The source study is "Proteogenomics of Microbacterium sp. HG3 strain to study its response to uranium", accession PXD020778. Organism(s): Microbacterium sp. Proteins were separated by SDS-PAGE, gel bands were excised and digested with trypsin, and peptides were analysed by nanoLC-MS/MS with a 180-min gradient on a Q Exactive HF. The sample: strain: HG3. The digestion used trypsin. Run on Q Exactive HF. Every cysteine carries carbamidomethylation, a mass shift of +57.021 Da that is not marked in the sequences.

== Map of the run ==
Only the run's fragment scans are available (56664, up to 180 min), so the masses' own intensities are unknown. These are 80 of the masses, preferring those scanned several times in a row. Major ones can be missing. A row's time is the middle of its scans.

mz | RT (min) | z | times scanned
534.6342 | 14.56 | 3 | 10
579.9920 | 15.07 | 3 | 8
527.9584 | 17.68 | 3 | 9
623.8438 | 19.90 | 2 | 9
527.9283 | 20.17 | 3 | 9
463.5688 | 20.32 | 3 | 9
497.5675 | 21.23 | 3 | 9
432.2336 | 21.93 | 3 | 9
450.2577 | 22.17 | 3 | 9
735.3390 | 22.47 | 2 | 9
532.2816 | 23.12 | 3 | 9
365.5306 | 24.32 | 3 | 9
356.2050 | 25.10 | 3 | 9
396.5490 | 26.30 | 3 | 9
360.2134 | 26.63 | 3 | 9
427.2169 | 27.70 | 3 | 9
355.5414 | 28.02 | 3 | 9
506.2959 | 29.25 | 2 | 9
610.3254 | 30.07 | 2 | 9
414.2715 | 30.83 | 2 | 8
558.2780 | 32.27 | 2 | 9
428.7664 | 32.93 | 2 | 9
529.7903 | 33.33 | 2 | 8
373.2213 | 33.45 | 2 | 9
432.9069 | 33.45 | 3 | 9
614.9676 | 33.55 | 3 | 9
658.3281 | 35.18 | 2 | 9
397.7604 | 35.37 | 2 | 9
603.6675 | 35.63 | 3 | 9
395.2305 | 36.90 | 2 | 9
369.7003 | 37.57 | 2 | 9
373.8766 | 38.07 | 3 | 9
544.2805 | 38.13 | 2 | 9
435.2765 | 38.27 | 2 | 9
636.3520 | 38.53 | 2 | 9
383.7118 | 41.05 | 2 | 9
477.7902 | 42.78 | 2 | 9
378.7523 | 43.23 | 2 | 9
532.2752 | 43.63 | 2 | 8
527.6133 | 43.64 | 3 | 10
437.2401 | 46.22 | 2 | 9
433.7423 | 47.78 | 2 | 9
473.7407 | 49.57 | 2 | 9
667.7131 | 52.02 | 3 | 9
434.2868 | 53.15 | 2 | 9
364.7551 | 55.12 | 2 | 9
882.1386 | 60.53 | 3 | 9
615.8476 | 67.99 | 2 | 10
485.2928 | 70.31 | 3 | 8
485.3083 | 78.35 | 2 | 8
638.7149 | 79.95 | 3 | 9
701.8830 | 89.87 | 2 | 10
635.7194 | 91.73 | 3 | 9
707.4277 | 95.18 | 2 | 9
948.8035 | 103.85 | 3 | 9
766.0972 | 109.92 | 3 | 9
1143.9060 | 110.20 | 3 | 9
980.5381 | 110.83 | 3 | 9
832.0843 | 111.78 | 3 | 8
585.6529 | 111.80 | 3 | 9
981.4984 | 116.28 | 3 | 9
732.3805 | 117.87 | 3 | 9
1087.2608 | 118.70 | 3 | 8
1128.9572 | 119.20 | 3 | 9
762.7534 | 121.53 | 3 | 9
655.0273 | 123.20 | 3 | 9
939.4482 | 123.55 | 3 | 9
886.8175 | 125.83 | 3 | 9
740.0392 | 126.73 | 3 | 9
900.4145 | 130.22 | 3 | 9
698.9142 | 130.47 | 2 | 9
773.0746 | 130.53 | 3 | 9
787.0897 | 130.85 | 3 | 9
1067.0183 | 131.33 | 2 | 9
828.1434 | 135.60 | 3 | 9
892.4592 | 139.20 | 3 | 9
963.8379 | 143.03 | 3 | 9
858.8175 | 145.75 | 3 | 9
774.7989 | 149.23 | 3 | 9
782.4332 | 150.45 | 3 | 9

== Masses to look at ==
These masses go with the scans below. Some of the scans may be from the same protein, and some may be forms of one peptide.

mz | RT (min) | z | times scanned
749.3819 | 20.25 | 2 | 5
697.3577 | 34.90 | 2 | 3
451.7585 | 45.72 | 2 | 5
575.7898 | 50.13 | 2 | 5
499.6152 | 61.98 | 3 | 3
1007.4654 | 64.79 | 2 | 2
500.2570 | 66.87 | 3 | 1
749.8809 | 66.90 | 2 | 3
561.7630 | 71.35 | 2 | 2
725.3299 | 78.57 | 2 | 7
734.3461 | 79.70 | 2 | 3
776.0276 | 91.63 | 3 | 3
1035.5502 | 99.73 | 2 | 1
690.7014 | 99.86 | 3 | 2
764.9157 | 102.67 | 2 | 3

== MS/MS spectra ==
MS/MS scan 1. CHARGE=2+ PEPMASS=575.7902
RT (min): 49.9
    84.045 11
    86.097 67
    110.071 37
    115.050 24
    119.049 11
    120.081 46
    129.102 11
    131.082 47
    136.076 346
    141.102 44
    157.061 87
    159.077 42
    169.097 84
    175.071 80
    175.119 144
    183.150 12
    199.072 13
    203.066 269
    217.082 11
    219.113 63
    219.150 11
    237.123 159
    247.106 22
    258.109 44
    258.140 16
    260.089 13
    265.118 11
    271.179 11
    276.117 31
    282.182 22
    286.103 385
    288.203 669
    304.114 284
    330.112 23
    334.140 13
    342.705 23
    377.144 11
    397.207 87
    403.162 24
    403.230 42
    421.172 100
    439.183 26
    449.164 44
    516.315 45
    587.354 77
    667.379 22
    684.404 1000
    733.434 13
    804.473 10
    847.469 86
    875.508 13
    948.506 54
Likeliest peptide: SDTYPAIDIR (confident)
Peak assignments: 86.097 imm. L/I; 136.076 imm. Y; 141.102 internal PA-CO; 169.097 internal PA; 175.071 a2+; 175.119 y1+; 199.072 internal DT-H2O; 203.066 b2+; 217.082 internal DT; 237.123 internal TY-CO; 247.106 internal TY-H2O; 265.118 internal TY; 271.179 y2-NH3+; 276.117 a3+; 282.182 internal PAI; 286.103 b3-H2O+; 288.203 y2+; 304.114 b3+; 342.705 y6++; 397.207 internal PAID; 403.230 y3+; 449.164 b4-H2O+; 516.315 y4+; 587.354 y5+; 667.379 y6-NH3+; 684.404 y6+; 847.469 y7+; 948.506 y8+

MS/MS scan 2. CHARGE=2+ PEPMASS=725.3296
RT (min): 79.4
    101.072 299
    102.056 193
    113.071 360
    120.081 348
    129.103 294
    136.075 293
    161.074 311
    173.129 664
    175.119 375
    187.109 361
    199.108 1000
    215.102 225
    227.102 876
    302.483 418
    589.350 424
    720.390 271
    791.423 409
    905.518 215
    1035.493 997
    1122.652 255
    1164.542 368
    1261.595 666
Likeliest peptide: GMPEDEAMAMIVR (confident)
Peak assignments: 102.056 imm. E; 161.074 a2+; 175.119 y1+; 589.350 y5+; 720.390 y6+; 791.423 y7+; 1035.493 y9+; 1164.542 y10+; 1261.595 y11+

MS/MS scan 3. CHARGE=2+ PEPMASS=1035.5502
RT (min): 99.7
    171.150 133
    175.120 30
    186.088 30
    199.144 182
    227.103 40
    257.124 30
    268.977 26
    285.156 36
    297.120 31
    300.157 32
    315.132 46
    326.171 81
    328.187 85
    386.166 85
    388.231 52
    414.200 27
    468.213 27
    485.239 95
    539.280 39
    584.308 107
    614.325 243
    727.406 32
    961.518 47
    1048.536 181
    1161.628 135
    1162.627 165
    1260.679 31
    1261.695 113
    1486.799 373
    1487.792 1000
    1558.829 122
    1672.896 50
Likeliest peptide: VVEANAPEVLSSFLPEAAAR (confident)
Peak assignments: 171.150 a2+; 175.120 y1+; 186.088 internal AN; 199.144 b2+; 227.103 internal PE; 257.124 internal ANA; 297.120 internal EAN-H2O; 300.157 internal VEA; 315.132 internal EAN; 326.171 internal PEV; 328.187 b3+; 386.166 internal EANA; 388.231 y4+; 414.200 internal VEAN; 584.308 b6+; 614.325 y6+; 727.406 y7+; 961.518 y9+; 1048.536 y10+; 1161.628 y11+; 1162.627 y11+ 13C; 1260.679 y12+; 1486.799 y14+

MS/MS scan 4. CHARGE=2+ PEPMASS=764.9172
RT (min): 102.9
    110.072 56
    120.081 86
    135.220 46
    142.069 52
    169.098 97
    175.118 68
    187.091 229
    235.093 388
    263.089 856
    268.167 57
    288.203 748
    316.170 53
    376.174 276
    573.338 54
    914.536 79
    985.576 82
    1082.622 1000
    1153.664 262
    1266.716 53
Likeliest peptide: MMIAPAVELGLDLR (fairly confident)
Peak assignments: 169.098 internal AP; 175.118 y1+; 235.093 a2+; 263.089 b2+; 268.167 internal PAV; 288.203 y2+; 316.170 internal MIA; 376.174 b3+; 573.338 y5+; 914.536 y8+; 985.576 y9+; 1082.622 y10+; 1153.664 y11+

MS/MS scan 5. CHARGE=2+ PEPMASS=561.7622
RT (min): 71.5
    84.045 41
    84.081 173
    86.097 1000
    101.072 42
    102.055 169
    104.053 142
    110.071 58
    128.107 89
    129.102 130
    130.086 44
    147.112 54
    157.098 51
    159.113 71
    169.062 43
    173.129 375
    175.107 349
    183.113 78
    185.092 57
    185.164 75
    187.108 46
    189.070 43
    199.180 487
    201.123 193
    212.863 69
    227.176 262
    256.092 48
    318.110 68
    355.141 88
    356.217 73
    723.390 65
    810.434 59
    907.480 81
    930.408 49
Likeliest peptide: LIEMGMEGSVG (fairly confident)
Peak assignments: 84.045 imm. E-H2O; 86.097 imm. L/I; 102.055 imm. E; 104.053 imm. M; 157.098 y2-H2O+; 159.113 internal SV-CO; 175.107 y2+; 187.108 internal SV; 189.070 internal MG; 199.180 a2+; 227.176 b2+; 318.110 internal EMG; 356.217 b3+; 930.408 b9-H2O+

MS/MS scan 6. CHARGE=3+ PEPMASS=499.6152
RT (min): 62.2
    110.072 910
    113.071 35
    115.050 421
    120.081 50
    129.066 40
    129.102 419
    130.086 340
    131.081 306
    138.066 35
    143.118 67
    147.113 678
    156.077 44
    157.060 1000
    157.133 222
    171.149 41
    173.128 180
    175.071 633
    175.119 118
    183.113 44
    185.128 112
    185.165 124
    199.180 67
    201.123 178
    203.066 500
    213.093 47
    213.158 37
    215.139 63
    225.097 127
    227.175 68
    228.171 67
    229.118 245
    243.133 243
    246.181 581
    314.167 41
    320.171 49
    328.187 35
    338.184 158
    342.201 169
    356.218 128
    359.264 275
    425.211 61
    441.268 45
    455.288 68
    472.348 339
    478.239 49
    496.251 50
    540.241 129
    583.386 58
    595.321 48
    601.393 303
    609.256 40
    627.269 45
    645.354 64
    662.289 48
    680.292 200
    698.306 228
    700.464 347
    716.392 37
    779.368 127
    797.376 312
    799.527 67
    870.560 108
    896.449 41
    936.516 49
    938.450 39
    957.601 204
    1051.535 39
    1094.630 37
Likeliest peptide: SDSLHSAVVEIIVK (confident)
Peak assignments: 110.072 imm. H; 129.102 y1-H2O+; 130.086 y1-NH3+; 147.113 y1+; 173.128 internal SL-CO; 175.071 a2+; 183.113 internal SL-H2O; 185.165 internal IV-CO; 199.180 internal II-CO; 201.123 internal SL; 203.066 b2+; 213.158 internal IV; 215.139 internal EI-CO; 225.097 internal HS; 227.175 internal II; 228.171 y2-H2O+; 229.118 internal VE; 243.133 internal EI; 246.181 y2+; 320.171 internal SLH-H2O; 328.187 internal VVE; 338.184 internal SLH; 342.201 internal VEI; 356.218 internal EII; 359.264 y3+; 425.211 internal SLHS; 441.268 internal VVEI; 455.288 internal VEII; 472.348 y4+; 540.241 b5+; 583.386 y5-H2O+; 601.393 y5+; 609.256 b6-H2O+; 627.269 b6+; 680.292 b7-H2O+; 698.306 b7+; 700.464 y6+; 779.368 b8-H2O+; 797.376 b8+; 799.527 y7+; 870.560 y8+; 896.449 b9+; 957.601 y9+

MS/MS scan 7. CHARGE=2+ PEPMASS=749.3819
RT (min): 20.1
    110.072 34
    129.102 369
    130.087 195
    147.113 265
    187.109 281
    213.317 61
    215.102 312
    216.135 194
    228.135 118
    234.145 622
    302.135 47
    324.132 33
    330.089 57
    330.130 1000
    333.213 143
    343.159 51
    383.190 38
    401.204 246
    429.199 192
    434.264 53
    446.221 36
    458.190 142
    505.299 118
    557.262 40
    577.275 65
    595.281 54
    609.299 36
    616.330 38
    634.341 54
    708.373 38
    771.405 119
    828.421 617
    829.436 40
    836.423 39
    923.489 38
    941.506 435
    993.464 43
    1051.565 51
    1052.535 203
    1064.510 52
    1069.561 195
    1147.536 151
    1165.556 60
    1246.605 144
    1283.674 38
Likeliest peptide: VDDVQLGHEATVSK (confident)
Peak assignments: 110.072 imm. H; 129.102 y1-H2O+; 130.087 y1-NH3+; 147.113 y1+; 187.109 a2+; 215.102 b2+; 216.135 y2-H2O+; 228.135 internal VQ; 234.145 y2+; 302.135 a3+; 324.132 internal GHE; 330.130 b3+; 333.213 y3+; 343.159 internal DVQ; 401.204 a4+; 429.199 b4+; 434.264 y4+; 458.190 internal DDVQ; 505.299 y5+; 557.262 b5+; 616.330 y6-H2O+; 634.341 y6+; 771.405 y7+; 828.421 y8+; 923.489 y9-H2O+; 941.506 y9+; 993.464 b9+; 1051.565 y10-H2O+; 1052.535 y10-NH3+; 1064.510 b10+; 1069.561 y10+; 1147.536 b11-H2O+; 1165.556 b11+; 1246.605 b12-H2O+; 1283.674 y12+

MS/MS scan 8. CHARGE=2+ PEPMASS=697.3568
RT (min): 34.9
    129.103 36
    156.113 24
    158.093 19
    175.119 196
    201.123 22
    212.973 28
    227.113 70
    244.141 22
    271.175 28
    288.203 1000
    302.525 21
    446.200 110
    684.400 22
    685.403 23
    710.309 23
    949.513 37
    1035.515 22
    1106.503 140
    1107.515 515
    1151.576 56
Against scan 1, this peptide measures about 243.13 Da heavier. Recurring here: scan 1's y1+, y2+ and y6+. Shifted by that mass: scan 1's b2+ to 446.200 (b4+ here).
Likeliest peptide: SRSDTYPAIDIR (fairly confident)
Peak assignments: 158.093 y1-NH3+; 175.119 y1+; 227.113 b2-NH3+; 244.141 b2+; 271.175 y2-NH3+; 288.203 y2+; 446.200 b4+; 684.400 y6+; 710.309 b6+; 1106.503 b10+

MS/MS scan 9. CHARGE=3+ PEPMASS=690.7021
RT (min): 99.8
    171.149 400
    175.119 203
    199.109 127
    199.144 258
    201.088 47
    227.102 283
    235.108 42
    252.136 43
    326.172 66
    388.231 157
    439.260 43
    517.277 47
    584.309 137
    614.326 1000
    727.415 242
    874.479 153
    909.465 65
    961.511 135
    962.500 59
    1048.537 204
The same neutral mass as scan 3, in a different charge state and at about the same time. Shared peaks include scan 3's b2+, b6+, y1+, y4+, y6+, y7+, y9+ and y10+.
Likeliest peptide: VVEANAPEVLSSFLPEAAAR (confident)
Peak assignments: 171.149 a2+; 175.119 y1+; 199.109 internal PE-CO; 199.144 b2+; 201.088 internal EA; 227.102 internal PE; 235.108 internal SF; 326.172 internal PEV; 388.231 y4+; 517.277 y5+; 584.309 b6+; 614.326 y6+; 727.415 y7+; 874.479 y8+; 909.465 b9+; 961.511 y9+; 1048.537 y10+

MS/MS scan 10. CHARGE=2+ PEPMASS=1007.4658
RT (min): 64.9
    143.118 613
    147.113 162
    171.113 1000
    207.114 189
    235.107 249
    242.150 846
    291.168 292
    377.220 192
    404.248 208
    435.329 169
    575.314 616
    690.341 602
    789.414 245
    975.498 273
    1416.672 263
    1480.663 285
Likeliest peptide: AVAYEGATM(ox)EWVDGNIGSK (confident)
Peak assignments: 143.118 a2+; 147.113 y1+; 171.113 b2+; 207.114 internal AY-CO; 235.107 internal AY; 242.150 b3+; 291.168 y3+; 404.248 y4+; 575.314 y6+; 690.341 y7+; 789.414 y8+; 975.498 y9+; 1416.672 y14-CH4SO+; 1480.663 y14+

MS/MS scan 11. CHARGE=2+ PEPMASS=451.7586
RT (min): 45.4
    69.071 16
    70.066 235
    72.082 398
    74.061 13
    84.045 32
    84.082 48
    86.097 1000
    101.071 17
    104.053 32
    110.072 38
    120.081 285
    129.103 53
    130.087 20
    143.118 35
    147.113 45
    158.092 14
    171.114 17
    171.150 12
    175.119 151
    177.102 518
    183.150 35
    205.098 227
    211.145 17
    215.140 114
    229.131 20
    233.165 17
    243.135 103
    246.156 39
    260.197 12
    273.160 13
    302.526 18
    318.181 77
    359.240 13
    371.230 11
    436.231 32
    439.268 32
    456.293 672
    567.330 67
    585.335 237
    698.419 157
Likeliest peptide: GFIEPIAR (confident)
Peak assignments: 70.066 imm. P; 84.045 imm. E-H2O; 86.097 imm. L/I; 120.081 imm. F; 158.092 y1-NH3+; 175.119 y1+; 177.102 a2+; 183.150 internal PI-CO; 205.098 b2+; 211.145 internal PI; 215.140 internal IE-CO; 229.131 y2-NH3+; 243.135 internal IE; 246.156 y2+; 318.181 b3+; 359.240 y3+; 439.268 y4-NH3+; 456.293 y4+; 567.330 y5-H2O+; 585.335 y5+; 698.419 y6+

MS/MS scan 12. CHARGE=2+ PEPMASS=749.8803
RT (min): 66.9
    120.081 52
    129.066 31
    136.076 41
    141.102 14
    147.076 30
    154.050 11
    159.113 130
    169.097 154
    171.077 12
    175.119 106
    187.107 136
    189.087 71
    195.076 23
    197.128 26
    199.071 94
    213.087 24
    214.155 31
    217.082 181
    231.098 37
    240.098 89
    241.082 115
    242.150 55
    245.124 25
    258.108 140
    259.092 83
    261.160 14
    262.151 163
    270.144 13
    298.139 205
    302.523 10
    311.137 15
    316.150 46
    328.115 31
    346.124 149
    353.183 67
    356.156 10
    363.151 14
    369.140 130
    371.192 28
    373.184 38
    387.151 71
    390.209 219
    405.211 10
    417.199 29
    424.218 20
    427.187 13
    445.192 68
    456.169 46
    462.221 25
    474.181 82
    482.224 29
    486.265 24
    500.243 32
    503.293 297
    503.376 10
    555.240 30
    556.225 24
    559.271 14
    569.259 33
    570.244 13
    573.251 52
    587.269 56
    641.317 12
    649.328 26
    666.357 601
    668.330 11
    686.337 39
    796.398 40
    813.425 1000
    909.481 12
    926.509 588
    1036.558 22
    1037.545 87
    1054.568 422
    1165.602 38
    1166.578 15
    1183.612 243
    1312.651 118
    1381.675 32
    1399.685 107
Likeliest peptide: VSEEQLFYLQSR (confident)
Peak assignments: 120.081 imm. F; 136.076 imm. Y; 159.113 a2+; 169.097 b2-H2O+; 175.119 y1+; 187.107 b2+; 189.087 internal SE-CO; 199.071 internal SE-H2O; 214.155 internal QL-CO; 217.082 internal SE; 231.098 internal EE-CO; 240.098 internal EQ-H2O; 241.082 internal EE-H2O; 242.150 internal QL; 245.124 y2-NH3+; 258.108 internal EQ; 259.092 internal EE; 261.160 internal LF; 262.151 y2+; 298.139 b3-H2O+; 311.137 internal FY; 316.150 b3+; 328.115 internal SEE-H2O; 346.124 internal SEE; 353.183 internal EQL-H2O; 369.140 internal EEQ-H2O; 371.192 internal EQL; 373.184 y3-NH3+; 387.151 internal EEQ; 390.209 y3+; 405.211 internal YLQ; 417.199 a4+; 427.187 b4-H2O+; 445.192 b4+; 474.181 internal SEEQ; 486.265 y4-NH3+; 503.293 y4+; 555.240 b5-H2O+; 556.225 b5-NH3+; 573.251 b5+; 649.328 y5-NH3+; 666.357 y5+; 668.330 b6-H2O+; 686.337 b6+; 796.398 y6-NH3+; 813.425 y6+; 909.481 y7-NH3+; 926.509 y7+; 1036.558 y8-H2O+; 1037.545 y8-NH3+; 1054.568 y8+; 1165.602 y9-H2O+; 1166.578 y9-NH3+; 1183.612 y9+; 1312.651 y10+; 1381.675 y11-H2O+; 1399.685 y11+

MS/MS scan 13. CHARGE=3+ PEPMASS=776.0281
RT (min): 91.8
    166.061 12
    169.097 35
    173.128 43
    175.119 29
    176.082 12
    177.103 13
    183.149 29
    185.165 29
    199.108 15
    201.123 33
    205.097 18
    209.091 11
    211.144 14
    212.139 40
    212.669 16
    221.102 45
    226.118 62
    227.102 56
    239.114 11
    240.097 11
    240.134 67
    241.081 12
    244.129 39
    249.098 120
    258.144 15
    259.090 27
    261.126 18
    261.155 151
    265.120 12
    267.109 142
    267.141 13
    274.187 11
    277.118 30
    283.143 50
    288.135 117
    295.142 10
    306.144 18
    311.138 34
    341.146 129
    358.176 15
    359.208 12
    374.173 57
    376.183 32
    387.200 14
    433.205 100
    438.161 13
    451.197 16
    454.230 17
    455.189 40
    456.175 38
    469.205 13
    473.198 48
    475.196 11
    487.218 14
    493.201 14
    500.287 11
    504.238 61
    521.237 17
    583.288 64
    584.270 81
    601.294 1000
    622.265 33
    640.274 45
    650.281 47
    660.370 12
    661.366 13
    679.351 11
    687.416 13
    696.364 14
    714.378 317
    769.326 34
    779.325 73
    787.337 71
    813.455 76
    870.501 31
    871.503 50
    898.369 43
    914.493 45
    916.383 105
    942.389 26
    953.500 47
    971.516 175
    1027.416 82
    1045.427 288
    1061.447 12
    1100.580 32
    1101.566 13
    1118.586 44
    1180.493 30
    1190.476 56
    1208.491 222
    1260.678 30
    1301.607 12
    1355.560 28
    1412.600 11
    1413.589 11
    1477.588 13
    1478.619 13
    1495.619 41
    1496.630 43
Likeliest peptide: EHPEFFEEYFGTVIPAGDNK (confident)
Peak assignments: 169.097 internal PA; 173.128 internal TV-CO; 177.103 internal FG-CO; 183.149 internal IP-CO; 199.108 internal PE-CO; 201.123 internal TV; 205.097 internal FG; 209.091 internal PE-H2O; 211.144 internal IP; 226.118 internal PAG; 227.102 internal PE; 239.114 a2+; 240.134 internal GTV-H2O; 241.081 internal EE-H2O; 244.129 y2-NH3+; 249.098 b2-H2O+; 258.144 internal GTV; 259.090 internal EE; 261.155 y2+; 267.109 b2+; 277.118 internal EF; 283.143 internal YF-CO; 288.135 internal FGT-H2O; 295.142 internal FF; 306.144 internal FGT; 311.138 internal YF; 341.146 internal PAGD; 358.176 y3-H2O+; 374.173 internal PEF; 376.183 y3+; 433.205 y4+; 455.189 internal PAGDN; 475.196 b4-H2O+; 487.218 y5-NH3+; 493.201 b4+; 504.238 y5+; 521.237 internal PEFF; 583.288 y6-H2O+; 584.270 y6-NH3+; 601.294 y6+; 622.265 b5-H2O+; 640.274 b5+; 650.281 internal PEFFE; 696.364 y7-H2O+; 714.378 y7+; 769.326 b6-H2O+; 779.325 internal PEFFEE; 787.337 b6+; 813.455 y8+; 898.369 b7-H2O+; 914.493 y9+; 916.383 b7+; 953.500 y10-H2O+; 971.516 y10+; 1027.416 b8-H2O+; 1045.427 b8+; 1100.580 y11-H2O+; 1101.566 y11-NH3+; 1118.586 y11+; 1180.493 a9+; 1190.476 b9-H2O+; 1208.491 b9+; 1355.560 b10+; 1495.619 b12-H2O+; 1496.630 b12-H2O+ 13C

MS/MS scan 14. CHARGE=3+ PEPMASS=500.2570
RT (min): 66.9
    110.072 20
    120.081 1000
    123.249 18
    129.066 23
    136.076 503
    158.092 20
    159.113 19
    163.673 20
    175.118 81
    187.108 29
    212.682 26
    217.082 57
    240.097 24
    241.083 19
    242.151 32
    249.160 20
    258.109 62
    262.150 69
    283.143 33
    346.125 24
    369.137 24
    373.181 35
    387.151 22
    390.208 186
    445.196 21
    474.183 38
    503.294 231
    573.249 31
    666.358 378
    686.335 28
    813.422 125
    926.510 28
The same neutral mass as scan 12, in a different charge state and at about the same time. The peaks in common include that scan's b6+, y1+, y2+, y3+, y4+, y5+, y6+ and y7+.
Likeliest peptide: VSEEQLFYLQSR (confident)
Peak assignments: 120.081 imm. F; 136.076 imm. Y; 158.092 y1-NH3+; 159.113 a2+; 175.118 y1+; 187.108 b2+; 217.082 internal SE; 240.097 internal EQ-H2O; 242.151 internal QL; 258.109 internal EQ; 262.150 y2+; 346.125 internal SEE; 373.181 y3-NH3+; 387.151 internal EEQ; 390.208 y3+; 445.196 b4+; 474.183 internal SEEQ; 503.294 y4+; 573.249 b5+; 666.358 y5+; 686.335 b6+; 813.422 y6+; 926.510 y7+

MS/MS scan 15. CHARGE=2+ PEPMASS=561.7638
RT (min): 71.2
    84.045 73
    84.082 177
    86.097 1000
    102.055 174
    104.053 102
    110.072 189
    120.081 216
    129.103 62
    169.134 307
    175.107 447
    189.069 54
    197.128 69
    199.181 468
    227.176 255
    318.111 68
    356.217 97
Same precursor as scan 5 and at about the same time. The peaks in common include scan 5's b2+, b3+ and y2+.
Likeliest peptide: LIEMGMEGSVG (fairly confident)
Peak assignments: 84.045 imm. E-H2O; 86.097 imm. L/I; 102.055 imm. E; 104.053 imm. M; 175.107 y2+; 189.069 internal MG; 199.181 a2+; 227.176 b2+; 318.111 internal EMG; 356.217 b3+

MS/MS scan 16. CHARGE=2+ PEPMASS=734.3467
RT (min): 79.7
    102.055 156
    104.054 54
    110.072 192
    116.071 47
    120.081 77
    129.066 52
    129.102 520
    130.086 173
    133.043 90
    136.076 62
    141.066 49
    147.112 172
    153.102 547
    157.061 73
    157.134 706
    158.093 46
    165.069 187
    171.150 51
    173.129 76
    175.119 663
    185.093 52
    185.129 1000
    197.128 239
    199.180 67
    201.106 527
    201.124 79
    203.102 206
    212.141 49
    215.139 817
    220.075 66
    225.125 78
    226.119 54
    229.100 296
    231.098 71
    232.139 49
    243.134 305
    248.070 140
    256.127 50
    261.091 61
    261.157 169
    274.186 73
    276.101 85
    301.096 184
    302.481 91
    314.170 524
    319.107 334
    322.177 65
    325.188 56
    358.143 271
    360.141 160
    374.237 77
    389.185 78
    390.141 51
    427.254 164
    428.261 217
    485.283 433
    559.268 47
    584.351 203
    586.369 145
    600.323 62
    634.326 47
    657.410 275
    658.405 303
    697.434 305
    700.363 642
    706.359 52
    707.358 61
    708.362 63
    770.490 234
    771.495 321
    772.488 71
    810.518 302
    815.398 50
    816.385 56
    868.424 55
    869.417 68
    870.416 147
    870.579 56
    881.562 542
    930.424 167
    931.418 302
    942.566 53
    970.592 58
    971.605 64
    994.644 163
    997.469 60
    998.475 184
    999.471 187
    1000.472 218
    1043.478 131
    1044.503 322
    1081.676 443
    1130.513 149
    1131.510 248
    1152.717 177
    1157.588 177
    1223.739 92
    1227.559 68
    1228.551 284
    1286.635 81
Likeliest peptide: ELPMEYAMELNK (fairly confident)
Peak assignments: 102.055 a1+; 104.054 imm. M; 129.102 y1-H2O+; 130.086 y1-NH3+; 136.076 imm. Y; 147.112 y1+; 215.139 a2+; 225.125 b2-H2O+; 243.134 b2+; 261.157 y2+; 322.177 b3-H2O+; 374.237 y3+; 634.326 y5+; 868.424 y7+; 997.469 y8+

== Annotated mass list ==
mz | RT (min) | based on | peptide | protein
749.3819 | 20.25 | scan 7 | VDDVQLGHEATVSK | sufB
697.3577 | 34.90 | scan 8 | SRSDTYPAIDIR | sufB
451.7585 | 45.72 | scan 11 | GFIEPIAR | sufB
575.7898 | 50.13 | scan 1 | SDTYPAIDIR | sufB
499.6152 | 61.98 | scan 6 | SDSLHSAVVEIIVK | sufB
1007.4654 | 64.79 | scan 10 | AVAYEGATM(ox)EWVDGNIGSK | sufB
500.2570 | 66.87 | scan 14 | VSEEQLFYLQSR | sufB
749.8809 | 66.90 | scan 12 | VSEEQLFYLQSR | sufB
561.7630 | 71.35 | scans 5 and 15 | LIEMGMEGSVG | sufB
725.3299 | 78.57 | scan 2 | GMPEDEAMAMIVR | sufB
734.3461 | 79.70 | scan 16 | ELPMEYAMELNK | sufB
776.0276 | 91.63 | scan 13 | EHPEFFEEYFGTVIPAGDNK | sufB
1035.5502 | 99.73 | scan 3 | VVEANAPEVLSSFLPEAAAR | trmB
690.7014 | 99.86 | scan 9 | VVEANAPEVLSSFLPEAAAR | trmB
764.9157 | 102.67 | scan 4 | MMIAPAVELGLDLR | a variant or close relative of purK

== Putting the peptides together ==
- Scans 1, 2, 5, 6, 7, 8, 10, 11, 12, 13, 14, 15 and 16: 11 peptides of Fe-S cluster assembly protein SufB (sufB, A0ACD4BAD8, Microbacterium maritypicum). These scans cover residues 159-178, 245-258, 283-301 and 391-472 of its 472 residues.